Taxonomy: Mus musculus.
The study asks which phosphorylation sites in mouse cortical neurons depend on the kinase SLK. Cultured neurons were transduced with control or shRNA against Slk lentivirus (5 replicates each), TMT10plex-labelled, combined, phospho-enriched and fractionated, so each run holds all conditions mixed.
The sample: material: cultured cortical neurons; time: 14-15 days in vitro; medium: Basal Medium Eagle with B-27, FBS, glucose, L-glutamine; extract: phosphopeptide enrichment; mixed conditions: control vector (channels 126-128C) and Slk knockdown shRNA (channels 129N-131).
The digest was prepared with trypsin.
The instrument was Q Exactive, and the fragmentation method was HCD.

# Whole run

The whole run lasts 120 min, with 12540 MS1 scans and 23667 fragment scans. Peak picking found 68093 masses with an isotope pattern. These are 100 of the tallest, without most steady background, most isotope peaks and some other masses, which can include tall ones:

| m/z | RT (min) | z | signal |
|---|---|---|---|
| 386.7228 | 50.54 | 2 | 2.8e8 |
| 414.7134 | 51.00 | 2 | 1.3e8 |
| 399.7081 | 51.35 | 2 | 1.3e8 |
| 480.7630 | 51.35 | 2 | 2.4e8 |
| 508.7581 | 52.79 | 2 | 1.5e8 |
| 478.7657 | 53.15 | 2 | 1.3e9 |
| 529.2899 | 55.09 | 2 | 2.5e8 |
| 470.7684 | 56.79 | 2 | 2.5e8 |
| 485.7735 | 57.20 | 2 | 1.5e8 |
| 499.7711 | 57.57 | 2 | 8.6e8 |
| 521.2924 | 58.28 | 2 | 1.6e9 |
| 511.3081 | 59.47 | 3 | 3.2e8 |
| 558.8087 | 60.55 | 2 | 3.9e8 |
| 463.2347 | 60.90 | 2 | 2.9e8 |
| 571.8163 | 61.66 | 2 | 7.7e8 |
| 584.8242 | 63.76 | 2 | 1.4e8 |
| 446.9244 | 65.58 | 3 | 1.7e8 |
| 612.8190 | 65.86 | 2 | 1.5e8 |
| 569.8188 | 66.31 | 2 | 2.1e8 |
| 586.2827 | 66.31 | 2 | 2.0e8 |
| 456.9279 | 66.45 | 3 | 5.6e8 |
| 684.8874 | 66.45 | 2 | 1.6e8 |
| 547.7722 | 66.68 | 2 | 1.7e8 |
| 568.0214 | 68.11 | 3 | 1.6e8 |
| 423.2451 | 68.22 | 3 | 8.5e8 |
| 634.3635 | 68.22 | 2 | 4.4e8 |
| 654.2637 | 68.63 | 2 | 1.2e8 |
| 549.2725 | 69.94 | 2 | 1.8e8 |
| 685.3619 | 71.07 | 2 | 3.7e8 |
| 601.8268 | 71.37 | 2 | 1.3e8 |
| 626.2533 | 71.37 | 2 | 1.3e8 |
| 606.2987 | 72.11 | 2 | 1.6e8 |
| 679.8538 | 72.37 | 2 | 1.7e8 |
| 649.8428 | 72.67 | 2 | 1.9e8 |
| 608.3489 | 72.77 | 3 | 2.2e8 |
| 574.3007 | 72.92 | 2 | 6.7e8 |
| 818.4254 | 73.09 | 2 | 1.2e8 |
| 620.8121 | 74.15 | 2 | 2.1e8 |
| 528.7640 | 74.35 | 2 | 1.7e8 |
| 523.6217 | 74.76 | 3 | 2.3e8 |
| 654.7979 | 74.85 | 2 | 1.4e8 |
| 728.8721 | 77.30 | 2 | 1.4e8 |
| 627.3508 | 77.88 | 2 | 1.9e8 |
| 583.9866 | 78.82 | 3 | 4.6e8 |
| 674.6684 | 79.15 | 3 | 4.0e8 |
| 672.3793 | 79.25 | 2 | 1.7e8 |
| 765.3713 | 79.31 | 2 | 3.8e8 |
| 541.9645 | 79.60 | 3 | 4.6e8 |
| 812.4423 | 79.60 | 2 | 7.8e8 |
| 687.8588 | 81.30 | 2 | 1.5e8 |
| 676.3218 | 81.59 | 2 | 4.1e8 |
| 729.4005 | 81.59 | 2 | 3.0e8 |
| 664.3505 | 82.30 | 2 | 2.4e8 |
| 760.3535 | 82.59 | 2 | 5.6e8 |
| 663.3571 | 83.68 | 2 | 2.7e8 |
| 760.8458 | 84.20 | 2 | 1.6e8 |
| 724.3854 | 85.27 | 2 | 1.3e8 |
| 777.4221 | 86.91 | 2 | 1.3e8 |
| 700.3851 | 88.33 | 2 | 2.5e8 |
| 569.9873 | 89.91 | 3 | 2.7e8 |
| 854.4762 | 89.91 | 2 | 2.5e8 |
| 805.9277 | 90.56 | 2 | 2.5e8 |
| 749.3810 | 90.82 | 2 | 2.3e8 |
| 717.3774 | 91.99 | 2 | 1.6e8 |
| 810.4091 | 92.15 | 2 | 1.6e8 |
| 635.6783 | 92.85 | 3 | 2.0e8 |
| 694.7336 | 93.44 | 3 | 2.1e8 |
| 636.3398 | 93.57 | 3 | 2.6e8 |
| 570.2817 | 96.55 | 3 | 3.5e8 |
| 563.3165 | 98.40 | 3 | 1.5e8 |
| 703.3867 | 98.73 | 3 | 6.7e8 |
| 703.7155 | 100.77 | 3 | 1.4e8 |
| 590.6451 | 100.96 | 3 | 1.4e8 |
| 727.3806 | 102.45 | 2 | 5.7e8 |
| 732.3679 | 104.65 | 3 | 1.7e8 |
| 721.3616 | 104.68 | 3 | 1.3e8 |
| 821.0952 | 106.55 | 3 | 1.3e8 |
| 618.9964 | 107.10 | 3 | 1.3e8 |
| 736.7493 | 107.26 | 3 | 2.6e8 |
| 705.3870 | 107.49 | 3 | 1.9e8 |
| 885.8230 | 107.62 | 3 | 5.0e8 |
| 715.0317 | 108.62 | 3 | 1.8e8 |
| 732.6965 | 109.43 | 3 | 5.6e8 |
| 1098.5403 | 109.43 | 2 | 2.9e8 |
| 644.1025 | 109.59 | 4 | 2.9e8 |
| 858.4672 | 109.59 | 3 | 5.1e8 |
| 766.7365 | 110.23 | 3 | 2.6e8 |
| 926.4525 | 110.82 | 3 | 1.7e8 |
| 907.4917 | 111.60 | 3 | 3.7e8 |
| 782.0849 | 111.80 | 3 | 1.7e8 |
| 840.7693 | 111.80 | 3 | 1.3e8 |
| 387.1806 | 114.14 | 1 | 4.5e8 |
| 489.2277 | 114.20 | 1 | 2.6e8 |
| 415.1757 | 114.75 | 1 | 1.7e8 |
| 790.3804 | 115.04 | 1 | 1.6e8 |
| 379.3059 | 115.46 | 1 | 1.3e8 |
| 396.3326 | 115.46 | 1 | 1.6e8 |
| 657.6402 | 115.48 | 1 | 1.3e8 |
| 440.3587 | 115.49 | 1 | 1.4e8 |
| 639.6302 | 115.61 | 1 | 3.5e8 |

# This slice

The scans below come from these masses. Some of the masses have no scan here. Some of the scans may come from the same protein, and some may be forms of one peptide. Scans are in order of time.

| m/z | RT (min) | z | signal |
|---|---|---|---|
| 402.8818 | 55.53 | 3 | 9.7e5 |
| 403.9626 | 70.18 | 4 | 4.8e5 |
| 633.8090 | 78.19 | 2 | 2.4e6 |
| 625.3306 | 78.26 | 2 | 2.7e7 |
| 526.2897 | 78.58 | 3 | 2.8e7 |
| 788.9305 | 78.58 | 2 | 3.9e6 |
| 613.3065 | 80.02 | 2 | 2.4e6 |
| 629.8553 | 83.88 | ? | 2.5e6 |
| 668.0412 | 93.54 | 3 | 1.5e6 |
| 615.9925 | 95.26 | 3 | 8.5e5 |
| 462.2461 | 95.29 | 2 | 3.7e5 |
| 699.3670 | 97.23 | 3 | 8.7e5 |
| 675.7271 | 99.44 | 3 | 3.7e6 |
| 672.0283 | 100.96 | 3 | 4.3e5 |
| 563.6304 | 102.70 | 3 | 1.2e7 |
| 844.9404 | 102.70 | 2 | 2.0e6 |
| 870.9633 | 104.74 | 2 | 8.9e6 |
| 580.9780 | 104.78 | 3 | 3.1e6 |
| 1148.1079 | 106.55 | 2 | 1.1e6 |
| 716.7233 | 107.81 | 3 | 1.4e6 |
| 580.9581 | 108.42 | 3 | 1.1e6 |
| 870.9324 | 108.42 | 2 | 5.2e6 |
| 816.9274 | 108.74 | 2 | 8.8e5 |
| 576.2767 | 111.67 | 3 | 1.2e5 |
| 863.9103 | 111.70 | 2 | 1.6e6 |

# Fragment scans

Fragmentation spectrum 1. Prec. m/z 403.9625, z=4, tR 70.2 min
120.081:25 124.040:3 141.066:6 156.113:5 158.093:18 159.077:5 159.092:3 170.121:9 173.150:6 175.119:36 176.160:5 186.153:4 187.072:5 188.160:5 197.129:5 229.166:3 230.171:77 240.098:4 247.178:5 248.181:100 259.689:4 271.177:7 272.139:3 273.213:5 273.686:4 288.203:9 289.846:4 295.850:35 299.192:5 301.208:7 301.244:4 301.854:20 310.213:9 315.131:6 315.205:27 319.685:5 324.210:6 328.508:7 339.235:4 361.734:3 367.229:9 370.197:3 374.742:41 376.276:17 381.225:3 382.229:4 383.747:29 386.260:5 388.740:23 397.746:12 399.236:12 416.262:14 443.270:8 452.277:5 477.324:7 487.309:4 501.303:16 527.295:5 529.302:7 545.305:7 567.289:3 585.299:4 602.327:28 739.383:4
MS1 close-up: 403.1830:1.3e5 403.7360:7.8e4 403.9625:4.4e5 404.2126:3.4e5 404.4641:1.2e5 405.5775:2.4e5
Interpreted peaks: no ion series assigned
Match: unknown

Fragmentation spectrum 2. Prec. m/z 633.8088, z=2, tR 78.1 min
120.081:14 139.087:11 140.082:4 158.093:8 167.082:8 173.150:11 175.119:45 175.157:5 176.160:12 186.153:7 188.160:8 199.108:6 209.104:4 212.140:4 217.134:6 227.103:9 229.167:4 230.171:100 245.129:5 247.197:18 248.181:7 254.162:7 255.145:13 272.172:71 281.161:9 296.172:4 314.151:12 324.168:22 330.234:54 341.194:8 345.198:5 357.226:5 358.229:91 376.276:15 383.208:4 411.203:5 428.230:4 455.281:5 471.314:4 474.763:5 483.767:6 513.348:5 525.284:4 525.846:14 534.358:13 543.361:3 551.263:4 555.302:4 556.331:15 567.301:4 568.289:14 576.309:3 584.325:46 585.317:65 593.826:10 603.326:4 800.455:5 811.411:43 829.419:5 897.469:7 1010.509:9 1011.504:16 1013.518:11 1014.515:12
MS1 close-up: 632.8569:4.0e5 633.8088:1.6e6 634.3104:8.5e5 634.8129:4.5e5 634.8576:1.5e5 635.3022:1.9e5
Interpreted peaks:
mz,ion
120.081,immonium F
158.093,y1-17
175.119,y1
199.108,PE-28 internal
217.134,PF-28 internal
227.103,PE internal
230.171,whole tag
245.129,PF internal
254.162,y2-18
255.145,y2-17
272.172,y2
330.234,a1
341.194,y3-98
358.229,b1
455.281,b2
556.331,a3
567.301,b3-17
584.325,b3
585.317,y5-98
897.469,b6-98
Match: (tmt)-QPEPFS(ph)PR
Estimated probability: 99%
Protein: Lysosomal-trafficking regulator (Lyst, P97412)

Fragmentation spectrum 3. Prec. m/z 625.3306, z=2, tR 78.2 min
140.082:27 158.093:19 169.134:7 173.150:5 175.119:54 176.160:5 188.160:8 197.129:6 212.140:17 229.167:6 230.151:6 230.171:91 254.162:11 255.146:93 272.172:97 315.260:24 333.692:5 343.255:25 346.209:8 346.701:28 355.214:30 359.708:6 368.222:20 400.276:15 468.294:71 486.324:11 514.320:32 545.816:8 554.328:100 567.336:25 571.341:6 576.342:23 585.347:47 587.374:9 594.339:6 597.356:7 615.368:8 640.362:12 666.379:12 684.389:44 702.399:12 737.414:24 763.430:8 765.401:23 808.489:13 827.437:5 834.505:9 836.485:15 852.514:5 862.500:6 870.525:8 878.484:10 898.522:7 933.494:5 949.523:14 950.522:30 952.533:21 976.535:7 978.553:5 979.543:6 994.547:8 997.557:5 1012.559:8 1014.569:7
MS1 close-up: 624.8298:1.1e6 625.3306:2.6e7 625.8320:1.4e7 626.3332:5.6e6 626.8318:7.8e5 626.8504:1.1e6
Interpreted peaks:
mz,ion
158.093,y1-17
169.134,PV-28 internal
175.119,y1
197.129,PV internal
230.171,whole tag
254.162,y2-18
255.146,y2-17
272.172,y2
315.260,a1
343.255,b1
400.276,b2
468.294,y4
486.324,a3
514.320,b3
576.342,precursor-98^2
587.374,a4
597.356,b4-18
615.368,b4
684.389,b5-98
Match: (tmt)-LGNTS(ph)PVPR
Estimated probability: 98%
Protein: Centrosomal protein of 170 kDa protein B (Cep170b, Q80U49)

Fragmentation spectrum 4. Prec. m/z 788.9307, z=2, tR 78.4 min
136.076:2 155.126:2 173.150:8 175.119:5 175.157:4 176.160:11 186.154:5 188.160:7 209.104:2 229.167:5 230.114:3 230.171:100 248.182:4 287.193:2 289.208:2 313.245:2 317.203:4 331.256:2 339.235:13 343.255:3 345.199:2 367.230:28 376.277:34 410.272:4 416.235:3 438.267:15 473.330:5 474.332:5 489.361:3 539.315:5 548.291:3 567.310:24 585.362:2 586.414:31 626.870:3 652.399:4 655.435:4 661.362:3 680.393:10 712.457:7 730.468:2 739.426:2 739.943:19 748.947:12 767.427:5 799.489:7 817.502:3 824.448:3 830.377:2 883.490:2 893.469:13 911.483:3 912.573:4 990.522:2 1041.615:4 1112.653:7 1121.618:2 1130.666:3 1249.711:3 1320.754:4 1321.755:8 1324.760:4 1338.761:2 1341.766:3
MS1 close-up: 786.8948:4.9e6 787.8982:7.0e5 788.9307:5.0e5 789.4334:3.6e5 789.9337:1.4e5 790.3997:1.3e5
Interpreted peaks:
mz,ion
230.171,whole tag
339.235,a1
367.230,b1
376.277,y1
410.272,a2
438.267,b2
489.361,y2
539.315,a3
567.310,b3
586.414,y3
652.399,a4
655.435,y4-98
680.393,b4
712.457,y5-98
739.943,precursor-98^2
767.427,b5
799.489,y6-98
824.448,b6
893.469,b7-98
912.573,y7-98
990.522,b8-98
1041.615,y8-98
1112.653,y9-98
Match: (tmt)-HAELSGS(ph)PLK(tmt)
Estimated probability: 99%
Protein: Metastasis-associated protein MTA3 (Mta3, Q924K8)

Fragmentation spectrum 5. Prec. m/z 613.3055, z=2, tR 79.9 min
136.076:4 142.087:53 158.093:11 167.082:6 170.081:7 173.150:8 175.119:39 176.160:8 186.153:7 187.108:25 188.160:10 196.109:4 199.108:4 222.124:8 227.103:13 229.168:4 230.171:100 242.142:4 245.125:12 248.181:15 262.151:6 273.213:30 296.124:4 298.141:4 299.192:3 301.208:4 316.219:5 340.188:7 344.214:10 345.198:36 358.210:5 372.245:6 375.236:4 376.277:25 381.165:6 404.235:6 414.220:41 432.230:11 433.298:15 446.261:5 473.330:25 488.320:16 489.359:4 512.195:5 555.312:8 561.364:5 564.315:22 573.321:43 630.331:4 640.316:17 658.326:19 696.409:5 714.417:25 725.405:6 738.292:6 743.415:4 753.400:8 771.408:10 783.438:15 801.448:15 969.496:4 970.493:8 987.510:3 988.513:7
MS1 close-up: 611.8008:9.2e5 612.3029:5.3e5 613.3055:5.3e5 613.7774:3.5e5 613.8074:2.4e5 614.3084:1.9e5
Interpreted peaks:
mz,ion
158.093,y1-17
175.119,y1
230.171,whole tag
245.125,y2-17
262.151,y2
340.188,PEI internal
345.198,b1
358.210,y3-17
375.236,y3
414.220,b2-98
488.320,y4
512.195,b2
564.315,precursor-98^2
640.316,b4-98
696.409,y6-18
714.417,y6
738.292,b4
753.400,b5-98
783.438,y7-98
Match: (tmt)-DS(ph)PEILSR
Estimated probability: 99%
Protein: Alsin (Als2, Q920R0)

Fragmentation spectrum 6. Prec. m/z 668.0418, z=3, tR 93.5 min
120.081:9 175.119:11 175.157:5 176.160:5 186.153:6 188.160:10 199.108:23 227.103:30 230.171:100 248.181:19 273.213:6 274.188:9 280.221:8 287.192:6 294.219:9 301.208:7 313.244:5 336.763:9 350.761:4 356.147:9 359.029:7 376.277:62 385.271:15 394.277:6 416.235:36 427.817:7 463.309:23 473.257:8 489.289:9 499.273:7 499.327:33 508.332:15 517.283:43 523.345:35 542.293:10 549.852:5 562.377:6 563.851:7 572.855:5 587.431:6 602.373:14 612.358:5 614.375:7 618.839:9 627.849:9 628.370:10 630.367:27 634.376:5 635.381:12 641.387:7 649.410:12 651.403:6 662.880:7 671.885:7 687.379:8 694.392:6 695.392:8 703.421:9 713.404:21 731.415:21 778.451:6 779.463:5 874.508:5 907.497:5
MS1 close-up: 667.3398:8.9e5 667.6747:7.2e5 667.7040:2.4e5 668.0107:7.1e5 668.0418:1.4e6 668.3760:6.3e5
Interpreted peaks:
mz,ion
230.171,whole tag
294.219,b1^2
350.761,b2^2
376.277,y1
385.271,b3-98^2
463.309,y2
499.327,b5-98^2
562.377,y3
563.851,b6-98^2
587.431,b1
628.370,b7-98^2
635.381,precursor-98^3
649.410,y4
671.885,b8-98^2
778.451,y5
907.497,y6
Match: (tmt)-K(tmt)LS(ph)LDEESVSK(tmt)
Estimated probability: 98%
Protein: Trafficking protein, kinesin binding 2 (Trak2, Q6P9N8)

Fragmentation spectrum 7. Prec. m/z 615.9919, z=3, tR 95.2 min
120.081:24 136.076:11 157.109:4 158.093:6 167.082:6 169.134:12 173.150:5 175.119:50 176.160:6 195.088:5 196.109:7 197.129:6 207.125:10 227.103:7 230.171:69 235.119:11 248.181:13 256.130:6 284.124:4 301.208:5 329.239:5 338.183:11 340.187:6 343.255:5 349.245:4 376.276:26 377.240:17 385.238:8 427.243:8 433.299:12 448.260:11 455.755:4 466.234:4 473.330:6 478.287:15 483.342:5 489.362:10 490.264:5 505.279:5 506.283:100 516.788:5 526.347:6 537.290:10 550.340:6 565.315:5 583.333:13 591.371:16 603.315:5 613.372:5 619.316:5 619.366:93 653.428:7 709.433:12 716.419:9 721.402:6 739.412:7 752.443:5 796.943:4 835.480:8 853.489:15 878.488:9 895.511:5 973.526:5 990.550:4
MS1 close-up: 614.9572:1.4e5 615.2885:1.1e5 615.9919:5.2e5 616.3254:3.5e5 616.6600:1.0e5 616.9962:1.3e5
Interpreted peaks:
mz,ion
120.081,immonium F
157.109,y1-18
158.093,y1-17
175.119,y1
195.088,HG internal
207.125,PH-28 internal
227.103,PQ(deam) internal
230.171,whole tag
235.119,PH internal
340.187,ELP internal
349.245,a1
377.240,b1
385.238,y6^2
427.243,b5^2
448.260,y8-98^2
455.755,b6^2
478.287,a2
490.264,b7-98^2
506.283,b2
516.788,y9-98^2
526.347,y4-17
565.315,y10-98^2
583.333,precursor-98^3
591.371,a3
603.315,b9-98^2
619.366,b3
716.419,b4
752.443,y6-17
895.511,y8-98
Match: (tmt)-FELPHGS(ph)PQ(deam)LVRR
Estimated probability: 90%
Protein: Kinase suppressor of Ras 1 (Ksr1, Q61097)

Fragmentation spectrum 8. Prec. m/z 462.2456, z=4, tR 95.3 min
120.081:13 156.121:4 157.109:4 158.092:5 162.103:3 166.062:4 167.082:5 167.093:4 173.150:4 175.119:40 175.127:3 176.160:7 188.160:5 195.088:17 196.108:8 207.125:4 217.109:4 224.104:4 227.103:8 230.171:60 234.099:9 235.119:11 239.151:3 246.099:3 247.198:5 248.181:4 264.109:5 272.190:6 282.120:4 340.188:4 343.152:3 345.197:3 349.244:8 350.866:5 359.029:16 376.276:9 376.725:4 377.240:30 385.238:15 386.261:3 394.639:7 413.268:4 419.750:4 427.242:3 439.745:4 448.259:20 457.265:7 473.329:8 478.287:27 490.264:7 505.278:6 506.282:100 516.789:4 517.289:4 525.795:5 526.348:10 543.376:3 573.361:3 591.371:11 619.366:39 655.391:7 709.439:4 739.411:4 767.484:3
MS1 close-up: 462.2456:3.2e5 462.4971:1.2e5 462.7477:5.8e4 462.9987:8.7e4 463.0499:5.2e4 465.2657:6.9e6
Same neutral mass as scan 7, in a different charge state and at about the same time. Recurring here: that scan's b1, b2, b3, b5^2, y1 and y6^2.
Interpreted peaks:
mz,ion
120.081,immonium F
157.109,y1-18
158.092,y1-17
167.093,HG-28 internal
175.119,y1
195.088,HG internal
207.125,PH-28 internal
227.103,PQ(deam) internal
230.171,whole tag
235.119,PH internal
272.190,y4^2
340.188,ELP internal
349.244,a1
376.725,y6-17^2
377.240,b1
385.238,y6^2
419.750,y7-98^2
427.242,b5^2
448.259,y8-98^2
478.287,a2
490.264,b7-98^2
506.282,b2
516.789,y9-98^2
517.289,y9-98^2 13C
526.348,y4-17
543.376,y4
591.371,a3
619.366,b3
655.391,y5-17
Match: (tmt)-FELPHGS(ph)PQ(deam)LVRR
Estimated probability: 90%
Protein: Kinase suppressor of Ras 1 (Ksr1, Q61097)

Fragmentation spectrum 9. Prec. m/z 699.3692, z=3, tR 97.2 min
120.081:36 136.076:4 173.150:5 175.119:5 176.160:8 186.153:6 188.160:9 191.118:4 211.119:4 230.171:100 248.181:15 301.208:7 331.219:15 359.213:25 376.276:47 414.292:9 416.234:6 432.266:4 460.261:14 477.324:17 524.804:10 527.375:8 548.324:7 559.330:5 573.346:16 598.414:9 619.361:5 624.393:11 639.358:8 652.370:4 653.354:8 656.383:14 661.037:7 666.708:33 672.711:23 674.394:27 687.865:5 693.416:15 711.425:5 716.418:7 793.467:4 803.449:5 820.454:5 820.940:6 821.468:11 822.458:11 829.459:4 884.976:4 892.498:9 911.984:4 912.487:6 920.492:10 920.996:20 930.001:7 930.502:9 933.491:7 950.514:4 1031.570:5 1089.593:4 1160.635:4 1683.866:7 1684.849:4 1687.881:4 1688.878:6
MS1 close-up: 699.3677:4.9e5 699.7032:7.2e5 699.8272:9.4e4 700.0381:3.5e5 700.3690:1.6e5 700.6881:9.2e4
Interpreted peaks:
mz,ion
120.081,immonium F
230.171,whole tag
331.219,a1
359.213,b1
376.276,y1
432.266,a2
460.261,b2
477.324,y2
524.804,b7^2
573.346,b3
624.393,y3
653.354,b9^2
656.383,b4-18
666.708,precursor-98^3
674.394,b4
687.865,b10-98^2
693.416,y4-98
793.467,a5
803.449,b5-18
820.454,y12-98^2
821.468,b5
822.458,y5-98
892.498,b6
950.514,y6-98
1031.570,b7-17
Match: (tmt)-ETLTFARQES(ph)FTK(tmt)
Estimated probability: 99%
Protein: Centrosomal protein of 170 kDa protein B (Cep170b, Q80U49)

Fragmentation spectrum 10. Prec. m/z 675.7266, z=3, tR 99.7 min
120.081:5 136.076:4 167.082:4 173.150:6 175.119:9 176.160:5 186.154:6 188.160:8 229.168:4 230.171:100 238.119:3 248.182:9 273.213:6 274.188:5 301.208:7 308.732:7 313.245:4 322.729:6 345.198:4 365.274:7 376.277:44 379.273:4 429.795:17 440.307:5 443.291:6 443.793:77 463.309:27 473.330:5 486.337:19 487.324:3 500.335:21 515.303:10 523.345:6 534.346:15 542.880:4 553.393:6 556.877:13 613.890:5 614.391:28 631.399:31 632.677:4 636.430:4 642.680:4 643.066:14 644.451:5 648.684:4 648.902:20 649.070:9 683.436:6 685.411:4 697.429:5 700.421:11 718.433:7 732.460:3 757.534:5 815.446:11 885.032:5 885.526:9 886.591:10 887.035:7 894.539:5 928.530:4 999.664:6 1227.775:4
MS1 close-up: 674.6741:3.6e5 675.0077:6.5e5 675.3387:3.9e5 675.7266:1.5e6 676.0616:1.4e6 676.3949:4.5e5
Interpreted peaks:
mz,ion
230.171,whole tag
322.729,b2^2
376.277,y1
379.273,b3^2
443.793,b4^2
463.309,y2
500.335,b5^2
534.346,y3
556.877,b6^2
614.391,b7^2
631.399,y4
643.066,precursor-98^3
644.451,b2
648.902,b8-98^2
697.429,b9-98^2
700.421,y5-98
757.534,b3
815.446,y6-98
928.530,y7-98
999.664,b5
1227.775,b7
Match: (tmt)-GK(tmt)IEILDS(ph)PASK(tmt)
Estimated probability: 99%
Protein: NOP protein chaperone 1 (Nopchap1, Q9CX66)

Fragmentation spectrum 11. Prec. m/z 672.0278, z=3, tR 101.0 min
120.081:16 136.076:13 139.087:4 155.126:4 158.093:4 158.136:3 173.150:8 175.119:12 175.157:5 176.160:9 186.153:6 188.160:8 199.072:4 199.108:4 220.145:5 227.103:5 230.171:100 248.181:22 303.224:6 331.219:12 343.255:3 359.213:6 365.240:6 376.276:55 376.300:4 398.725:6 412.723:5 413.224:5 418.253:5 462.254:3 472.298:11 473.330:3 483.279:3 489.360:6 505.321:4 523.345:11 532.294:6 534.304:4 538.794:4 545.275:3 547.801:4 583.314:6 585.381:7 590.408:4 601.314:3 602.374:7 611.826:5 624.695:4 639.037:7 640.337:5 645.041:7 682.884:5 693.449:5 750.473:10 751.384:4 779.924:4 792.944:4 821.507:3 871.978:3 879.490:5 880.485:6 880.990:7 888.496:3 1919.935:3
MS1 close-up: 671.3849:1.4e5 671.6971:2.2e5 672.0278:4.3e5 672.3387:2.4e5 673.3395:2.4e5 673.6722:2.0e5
Interpreted peaks: no ion series assigned
Match: not identified

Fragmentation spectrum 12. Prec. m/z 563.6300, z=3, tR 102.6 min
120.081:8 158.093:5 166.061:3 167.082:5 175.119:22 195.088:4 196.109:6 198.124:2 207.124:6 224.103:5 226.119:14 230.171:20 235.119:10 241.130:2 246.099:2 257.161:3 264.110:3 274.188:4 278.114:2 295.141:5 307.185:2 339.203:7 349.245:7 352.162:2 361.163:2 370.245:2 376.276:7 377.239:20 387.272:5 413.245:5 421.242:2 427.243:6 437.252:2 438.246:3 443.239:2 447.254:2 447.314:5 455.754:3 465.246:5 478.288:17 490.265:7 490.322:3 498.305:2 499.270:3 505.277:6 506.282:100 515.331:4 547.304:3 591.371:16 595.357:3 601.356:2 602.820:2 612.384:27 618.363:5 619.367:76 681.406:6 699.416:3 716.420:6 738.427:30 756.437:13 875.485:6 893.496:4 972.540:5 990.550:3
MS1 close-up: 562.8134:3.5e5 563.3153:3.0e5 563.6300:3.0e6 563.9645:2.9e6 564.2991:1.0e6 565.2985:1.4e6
Compared with scan 8, this peptide measures about 157.09 Da lighter. Shared peaks include scan 8's b1, b2, b3, b5^2 and y1.
Interpreted peaks:
mz,ion
120.081,immonium F
158.093,y1-17
175.119,y1
195.088,HG internal
198.124,PQ-28 internal
207.124,PH-28 internal
226.119,PQ internal
230.171,whole tag
235.119,PH internal
257.161,y2-17
274.188,y2
339.203,PQL internal
349.245,a1
370.245,y3-17
377.239,b1
387.272,y3
427.243,b5^2
438.246,y8-98^2
455.754,b6^2
478.288,a2
490.265,b7-98^2
498.305,y4-17
506.282,b2
515.331,y4
591.371,a3
595.357,y5-17
601.356,b3-18
602.820,b9-98^2
612.384,y5
619.367,b3
681.406,y6-98
716.420,b4
738.427,y7-98
875.485,y8-98
972.540,y9-98
Match: (tmt)-FELPHGS(ph)PQLVR
Estimated probability: 99%
Protein: Kinase suppressor of Ras 1 (Ksr1, Q61097)

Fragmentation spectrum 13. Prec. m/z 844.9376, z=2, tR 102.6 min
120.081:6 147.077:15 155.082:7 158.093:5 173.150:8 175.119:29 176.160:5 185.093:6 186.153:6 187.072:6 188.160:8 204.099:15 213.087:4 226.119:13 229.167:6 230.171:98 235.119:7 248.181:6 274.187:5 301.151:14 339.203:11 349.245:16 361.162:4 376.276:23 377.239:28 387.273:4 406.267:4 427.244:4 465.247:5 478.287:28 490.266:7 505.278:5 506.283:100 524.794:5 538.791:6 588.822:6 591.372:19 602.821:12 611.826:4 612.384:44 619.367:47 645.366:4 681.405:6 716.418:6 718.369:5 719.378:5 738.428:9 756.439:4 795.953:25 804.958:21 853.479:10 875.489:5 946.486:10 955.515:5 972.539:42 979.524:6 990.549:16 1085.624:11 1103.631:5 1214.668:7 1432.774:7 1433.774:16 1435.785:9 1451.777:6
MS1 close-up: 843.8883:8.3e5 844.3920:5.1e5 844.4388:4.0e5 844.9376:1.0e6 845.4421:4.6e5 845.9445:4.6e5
Same neutral mass as scan 12, in a different charge state and at about the same time. Shared peaks include that scan's b1, b2, b3, b4, y1, y2, y3 and y5.
Interpreted peaks:
mz,ion
120.081,immonium F
158.093,y1-17
175.119,y1
226.119,PQ internal
230.171,whole tag
235.119,PH internal
274.187,y2
339.203,PQL internal
349.245,a1
377.239,b1
387.273,y3
478.287,a2
490.266,b7-98^2
506.283,b2
538.791,b8-98^2
591.372,a3
602.821,b9-98^2
612.384,y5
619.367,b3
681.405,y6-98
716.418,b4
738.428,y7-98
795.953,precursor-98^2
853.479,b5
875.489,y8-98
972.539,y9-98
979.524,b7-98
1085.624,y10-98
1214.668,y11-98
Match: (tmt)-FELPHGS(ph)PQLVR
Estimated probability: 90%
Protein: Kinase suppressor of Ras 1 (Ksr1, Q61097)

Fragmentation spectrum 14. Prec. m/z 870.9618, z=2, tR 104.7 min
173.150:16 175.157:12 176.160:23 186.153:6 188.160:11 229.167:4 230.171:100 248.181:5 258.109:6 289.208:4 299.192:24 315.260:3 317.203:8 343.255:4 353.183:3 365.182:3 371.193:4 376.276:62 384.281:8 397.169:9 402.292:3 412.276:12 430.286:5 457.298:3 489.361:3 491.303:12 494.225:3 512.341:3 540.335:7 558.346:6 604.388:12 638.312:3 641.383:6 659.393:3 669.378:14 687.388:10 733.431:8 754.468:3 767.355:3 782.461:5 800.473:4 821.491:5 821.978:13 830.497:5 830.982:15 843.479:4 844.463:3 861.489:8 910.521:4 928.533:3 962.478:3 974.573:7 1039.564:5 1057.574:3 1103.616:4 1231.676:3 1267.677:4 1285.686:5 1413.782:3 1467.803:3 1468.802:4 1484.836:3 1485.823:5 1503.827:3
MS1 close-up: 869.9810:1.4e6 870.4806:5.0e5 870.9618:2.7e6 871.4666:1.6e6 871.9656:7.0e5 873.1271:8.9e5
Interpreted peaks:
mz,ion
230.171,whole tag
353.183,IQE-18 internal
371.193,IQE internal
376.276,y1
397.169,b1
412.276,b2-98
491.303,y2
540.335,b3-98
604.388,y3
638.312,b3
669.378,b4-98
733.431,y4
767.355,b4
782.461,b5-98
821.978,precursor-98^2
843.479,y5-18
844.463,y5-17
861.489,y5
910.521,b6-98
974.573,y6
1039.564,b7-98
1103.616,y7
1231.676,y8
1267.677,b9-98
Match: (tmt)-S(ph)IQEIQELDK(tmt)
Estimated probability: 99%
Protein: Rho GDP-dissociation inhibitor 1 (Arhgdia, Q99PT1)

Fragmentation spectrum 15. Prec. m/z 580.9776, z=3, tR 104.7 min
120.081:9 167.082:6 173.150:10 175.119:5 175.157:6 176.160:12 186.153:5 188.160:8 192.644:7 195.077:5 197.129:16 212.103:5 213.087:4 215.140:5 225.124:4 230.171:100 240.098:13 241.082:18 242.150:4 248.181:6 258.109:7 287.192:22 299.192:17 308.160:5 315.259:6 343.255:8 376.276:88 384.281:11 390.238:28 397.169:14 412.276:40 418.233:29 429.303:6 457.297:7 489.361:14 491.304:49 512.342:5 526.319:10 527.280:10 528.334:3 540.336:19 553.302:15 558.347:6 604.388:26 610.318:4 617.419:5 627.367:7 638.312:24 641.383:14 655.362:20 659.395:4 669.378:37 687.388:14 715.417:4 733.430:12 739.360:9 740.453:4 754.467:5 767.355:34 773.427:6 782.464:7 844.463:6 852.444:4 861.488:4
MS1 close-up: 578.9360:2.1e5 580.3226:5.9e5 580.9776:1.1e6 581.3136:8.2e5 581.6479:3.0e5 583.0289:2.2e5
Same neutral mass as scan 14, in a different charge state and at about the same time. Shared peaks include that scan's b1, b3, b4, y1, y2, y3, y4 and y5.
Interpreted peaks:
mz,ion
230.171,whole tag
240.098,QE-18 internal
242.150,IQ internal
258.109,QE internal
376.276,y1
397.169,b1
412.276,b2-98
491.304,y2
540.336,b3-98
604.388,y3
610.318,a3
638.312,b3
669.378,b4-98
715.417,y4-18
733.430,y4
739.360,a4
767.355,b4
782.464,b5-98
844.463,y5-17
861.488,y5
Match: (tmt)-S(ph)IQEIQELDK(tmt)
Estimated probability: 99%
Protein: Rho GDP-dissociation inhibitor 1 (Arhgdia, Q99PT1)

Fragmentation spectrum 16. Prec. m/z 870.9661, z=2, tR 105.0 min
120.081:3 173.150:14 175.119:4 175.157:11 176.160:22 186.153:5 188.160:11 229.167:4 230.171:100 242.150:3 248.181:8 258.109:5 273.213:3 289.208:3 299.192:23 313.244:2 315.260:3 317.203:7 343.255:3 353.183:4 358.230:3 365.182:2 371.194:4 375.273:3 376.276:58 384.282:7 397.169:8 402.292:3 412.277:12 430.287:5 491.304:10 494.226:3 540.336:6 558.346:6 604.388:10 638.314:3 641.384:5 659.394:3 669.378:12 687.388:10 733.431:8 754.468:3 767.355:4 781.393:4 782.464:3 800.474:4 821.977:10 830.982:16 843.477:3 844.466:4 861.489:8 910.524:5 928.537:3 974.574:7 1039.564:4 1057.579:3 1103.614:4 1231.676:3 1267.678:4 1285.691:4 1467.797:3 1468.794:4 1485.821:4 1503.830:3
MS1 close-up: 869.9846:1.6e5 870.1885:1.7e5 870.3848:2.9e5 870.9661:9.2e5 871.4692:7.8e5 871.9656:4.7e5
The same neutral mass as scan 15, in a different charge state and at about the same time. Recurring here: scan 15's b1, b3, b4, y1, y2, y3, y4 and y5.
Interpreted peaks:
mz,ion
230.171,whole tag
353.183,IQE-18 internal
371.194,IQE internal
376.276,y1
397.169,b1
412.277,b2-98
491.304,y2
540.336,b3-98
604.388,y3
638.314,b3
669.378,b4-98
733.431,y4
767.355,b4
782.464,b5-98
821.977,precursor-98^2
843.477,y5-18
844.466,y5-17
861.489,y5
910.524,b6-98
974.574,y6
1039.564,b7-98
1103.614,y7
1231.676,y8
1267.678,b9-98
Match: (tmt)-S(ph)IQEIQELDK(tmt)
Estimated probability: 99%
Protein: Rho GDP-dissociation inhibitor 1 (Arhgdia, Q99PT1)

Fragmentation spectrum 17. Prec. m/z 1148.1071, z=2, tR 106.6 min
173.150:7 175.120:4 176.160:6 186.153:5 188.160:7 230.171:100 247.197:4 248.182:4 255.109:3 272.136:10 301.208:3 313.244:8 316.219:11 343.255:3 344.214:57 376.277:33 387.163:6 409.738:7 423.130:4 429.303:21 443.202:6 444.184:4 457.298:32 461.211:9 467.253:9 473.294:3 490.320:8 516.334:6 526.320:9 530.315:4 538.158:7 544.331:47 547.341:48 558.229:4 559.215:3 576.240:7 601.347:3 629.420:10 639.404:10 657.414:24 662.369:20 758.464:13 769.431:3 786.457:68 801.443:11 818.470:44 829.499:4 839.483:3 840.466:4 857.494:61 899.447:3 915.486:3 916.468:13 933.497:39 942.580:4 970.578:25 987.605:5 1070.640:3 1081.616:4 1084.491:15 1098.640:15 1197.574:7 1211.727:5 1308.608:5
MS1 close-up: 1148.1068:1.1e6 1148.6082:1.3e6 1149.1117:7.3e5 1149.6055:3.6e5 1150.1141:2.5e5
Interpreted peaks:
mz,ion
230.171,whole tag
272.136,DR internal
316.219,a1
344.214,b1
376.277,y1
387.163,DRD internal
423.130,C(triox)DR internal
429.303,a2
443.202,RDGN internal
444.184,DRDG internal
457.298,b2
473.294,y2-17
490.320,y2
516.334,a3
526.320,b3-18
530.315,y3-17
538.158,C(triox)DRD internal
544.331,b3
547.341,y3
629.420,a4
639.404,b4-18
657.414,b4
662.369,y4
758.464,a5
769.431,b5-17
786.457,b5
801.443,y5-17
818.470,y5
829.499,a6
839.483,b6-18
840.466,b6-17
857.494,b6
915.486,y6-18
916.468,y6-17
933.497,y6
942.580,a7
970.578,b7
1070.640,a8
1081.616,b8-17
1084.491,y7
1098.640,b8
1197.574,y8
1211.727,b9
1308.608,y9-17
Match: (tmt)-NLSLEAIQLC(triox)DRDGNK(tmt)
Estimated probability: 90%
Protein: Phytanoyl-CoA hydroxylase-interacting protein-like (Phyhipl, Q8BGT8)

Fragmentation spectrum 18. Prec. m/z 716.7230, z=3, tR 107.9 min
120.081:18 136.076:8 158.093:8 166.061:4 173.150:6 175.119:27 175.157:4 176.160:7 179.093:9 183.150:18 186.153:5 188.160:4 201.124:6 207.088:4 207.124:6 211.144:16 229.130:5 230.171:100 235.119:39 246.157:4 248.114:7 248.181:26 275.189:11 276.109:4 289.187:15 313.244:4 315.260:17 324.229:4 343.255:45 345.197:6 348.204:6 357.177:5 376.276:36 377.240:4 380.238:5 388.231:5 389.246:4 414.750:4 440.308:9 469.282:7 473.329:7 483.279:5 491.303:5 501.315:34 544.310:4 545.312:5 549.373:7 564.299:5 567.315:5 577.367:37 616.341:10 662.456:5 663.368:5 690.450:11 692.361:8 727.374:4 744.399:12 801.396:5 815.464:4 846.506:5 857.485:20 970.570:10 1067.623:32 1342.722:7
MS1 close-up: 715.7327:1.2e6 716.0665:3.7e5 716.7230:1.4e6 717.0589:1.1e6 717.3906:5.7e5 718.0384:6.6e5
Interpreted peaks:
mz,ion
158.093,y1-17
175.119,y1
183.150,PL-28 internal
201.124,IS internal
207.124,PH-28 internal
211.144,PL internal
229.130,y2-17
230.171,whole tag
235.119,PH internal
246.157,y2
289.187,b3^2
315.260,a1
324.229,PLL internal
343.255,b1
348.204,PHI internal
357.177,LQD internal
380.238,b5-18^2
388.231,y4
389.246,b5^2
440.308,b2
501.315,y5
549.373,a3
567.315,PLLQD internal
577.367,b3
616.341,y6
662.456,a4
690.450,b4
727.374,y7-17
744.399,y7
846.506,b6-98
857.485,y8
970.570,y9
1067.623,y10
Match: (tmt)-LPHISS(ph)HPLLQDLAAAR
Estimated probability: 65%
Also possible: (tmt)-LPHIS(ph)SHPLLQDLAAAR, 35%
Localization is not certain.
Protein: Centrosomal protein of 170 kDa protein B (Cep170b, Q80U49)

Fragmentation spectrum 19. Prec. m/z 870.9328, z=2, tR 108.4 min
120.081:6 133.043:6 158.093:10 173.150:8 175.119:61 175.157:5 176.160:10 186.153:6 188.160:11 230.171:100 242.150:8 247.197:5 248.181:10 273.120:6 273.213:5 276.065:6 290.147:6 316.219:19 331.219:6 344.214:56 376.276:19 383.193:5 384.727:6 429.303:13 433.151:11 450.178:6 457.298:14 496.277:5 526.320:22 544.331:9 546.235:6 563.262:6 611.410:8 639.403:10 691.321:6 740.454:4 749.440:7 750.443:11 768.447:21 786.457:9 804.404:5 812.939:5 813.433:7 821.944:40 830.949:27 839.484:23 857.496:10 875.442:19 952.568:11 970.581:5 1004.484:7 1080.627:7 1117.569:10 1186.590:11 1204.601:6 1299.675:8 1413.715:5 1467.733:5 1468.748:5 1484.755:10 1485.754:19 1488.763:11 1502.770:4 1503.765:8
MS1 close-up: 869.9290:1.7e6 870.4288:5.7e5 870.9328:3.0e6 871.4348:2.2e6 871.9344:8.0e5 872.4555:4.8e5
Interpreted peaks:
mz,ion
133.043,immonium C(cam)
158.093,y1-17
175.119,y1
230.171,whole tag
242.150,IQ internal
273.120,y2-17
276.065,C(cam)D internal
290.147,y2
316.219,a1
344.214,b1
429.303,a2
433.151,y3-17
450.178,y3
457.298,b2
526.320,b3-98
546.235,y4-17
563.262,y4
639.403,b4-98
691.321,y5
768.447,b5-98
804.404,y6
821.944,precursor-98^2
839.484,b6-98
875.442,y7
952.568,b7-98
1004.484,y8
1080.627,b8-98
1117.569,y9
1186.590,y10-98
1299.675,y11-98
Match: (tmt)-NLS(ph)LEAIQLC(cam)DR
Estimated probability: 99%
Protein: Phytanoyl-CoA hydroxylase-interacting protein-like (Phyhipl, Q8BGT8)

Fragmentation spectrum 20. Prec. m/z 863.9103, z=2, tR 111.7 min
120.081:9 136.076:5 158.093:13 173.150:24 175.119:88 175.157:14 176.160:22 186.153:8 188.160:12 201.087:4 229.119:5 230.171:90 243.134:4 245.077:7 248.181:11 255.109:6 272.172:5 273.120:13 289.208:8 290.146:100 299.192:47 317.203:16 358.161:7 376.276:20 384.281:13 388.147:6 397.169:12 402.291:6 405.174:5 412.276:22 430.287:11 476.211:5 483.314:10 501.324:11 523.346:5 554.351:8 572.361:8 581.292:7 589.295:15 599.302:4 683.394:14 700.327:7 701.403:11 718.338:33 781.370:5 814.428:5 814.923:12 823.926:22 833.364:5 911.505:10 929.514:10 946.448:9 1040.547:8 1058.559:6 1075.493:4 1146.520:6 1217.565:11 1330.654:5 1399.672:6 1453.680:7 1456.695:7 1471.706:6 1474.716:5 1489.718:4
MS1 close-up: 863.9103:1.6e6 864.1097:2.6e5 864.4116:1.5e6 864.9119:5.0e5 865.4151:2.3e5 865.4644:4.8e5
Interpreted peaks:
mz,ion
158.093,y1-17
175.119,y1
201.087,AE internal
229.119,LD internal
230.171,whole tag
243.134,EL internal
245.077,DE internal
273.120,y2-17
290.146,y2
358.161,ELD internal
388.147,y3-17
397.169,b1
405.174,y3
412.276,b2-98
476.211,y4
483.314,b3-98
554.351,b4-98
581.292,b3
589.295,y5
683.394,b5-98
700.327,y6-18
718.338,y6
781.370,b5
814.923,precursor-98^2
833.364,y7
911.505,b7-98
946.448,y8
1040.547,b8-98
1075.493,y9
1146.520,y10
1217.565,y11
1330.654,y12
Match: (tmt)-S(ph)IAAELDELADDR
Estimated probability: 99%
Protein: Syntaxin-16 (Stx16, Q8BVI5)

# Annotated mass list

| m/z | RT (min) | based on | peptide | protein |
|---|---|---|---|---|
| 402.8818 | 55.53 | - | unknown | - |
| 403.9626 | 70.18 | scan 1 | unknown | - |
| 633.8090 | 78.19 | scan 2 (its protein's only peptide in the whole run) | (tmt)-QPEPFS(ph)PR | Lyst (rests on one peptide) |
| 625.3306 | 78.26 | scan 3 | (tmt)-LGNTS(ph)PVPR | Cep170b |
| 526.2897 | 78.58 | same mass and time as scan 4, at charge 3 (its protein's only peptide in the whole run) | (tmt)-HAELSGS(ph)PLK(tmt) | Mta3 (rests on one peptide) |
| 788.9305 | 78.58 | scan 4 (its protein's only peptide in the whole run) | (tmt)-HAELSGS(ph)PLK(tmt) | Mta3 (rests on one peptide) |
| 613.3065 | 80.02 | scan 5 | (tmt)-DS(ph)PEILSR | Als2 |
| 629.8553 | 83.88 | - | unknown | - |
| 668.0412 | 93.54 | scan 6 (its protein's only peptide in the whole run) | (tmt)-K(tmt)LS(ph)LDEESVSK(tmt) | Trak2 (rests on one peptide) |
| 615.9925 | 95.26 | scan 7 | (tmt)-FELPHGS(ph)PQ(deam)LVRR | Ksr1 |
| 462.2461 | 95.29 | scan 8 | (tmt)-FELPHGS(ph)PQ(deam)LVRR | Ksr1 |
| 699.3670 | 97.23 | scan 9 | (tmt)-ETLTFARQES(ph)FTK(tmt) | Cep170b |
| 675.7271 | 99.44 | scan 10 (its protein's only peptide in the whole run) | (tmt)-GK(tmt)IEILDS(ph)PASK(tmt) | Nopchap1 (rests on one peptide) |
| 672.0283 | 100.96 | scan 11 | unknown | - |
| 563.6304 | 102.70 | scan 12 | (tmt)-FELPHGS(ph)PQLVR | Ksr1 |
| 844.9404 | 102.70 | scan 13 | (tmt)-FELPHGS(ph)PQLVR | Ksr1 |
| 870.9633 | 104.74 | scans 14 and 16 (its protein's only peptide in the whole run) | (tmt)-S(ph)IQEIQELDK(tmt) | Arhgdia (rests on one peptide) |
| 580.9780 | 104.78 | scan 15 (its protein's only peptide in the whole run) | (tmt)-S(ph)IQEIQELDK(tmt) | Arhgdia (rests on one peptide) |
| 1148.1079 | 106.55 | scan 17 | (tmt)-NLSLEAIQLC(triox)DRDGNK(tmt) | Phyhipl |
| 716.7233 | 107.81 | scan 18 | (tmt)-LPHISS(ph)HPLLQDLAAAR (site uncertain) | Cep170b |
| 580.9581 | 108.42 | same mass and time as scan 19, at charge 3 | (tmt)-NLS(ph)LEAIQLC(cam)DR | Phyhipl |
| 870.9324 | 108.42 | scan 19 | (tmt)-NLS(ph)LEAIQLC(cam)DR | Phyhipl |
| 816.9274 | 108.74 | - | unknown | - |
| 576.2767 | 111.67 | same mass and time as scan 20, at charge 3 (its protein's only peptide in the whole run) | (tmt)-S(ph)IAAELDELADDR | Stx16 (rests on one peptide) |
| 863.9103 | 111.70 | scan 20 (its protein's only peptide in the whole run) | (tmt)-S(ph)IAAELDELADDR | Stx16 (rests on one peptide) |

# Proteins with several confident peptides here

- Scans 3, 9 and 18: 3 peptides of Centrosomal protein of 170 kDa protein B (Cep170b, Q80U49). These scans cover residues 474-482, 853-865 and 877-893 of its 1574 residues.
- Scans 7, 8, 12 and 13: 2 peptides of Kinase suppressor of Ras 1 (Ksr1, Q61097). These scans cover residues 314-326 of its 873 residues.
- Scans 17 and 19: 2 peptides of Phytanoyl-CoA hydroxylase-interacting protein-like (Phyhipl, Q8BGT8). These scans cover residues 22-37 of its 375 residues.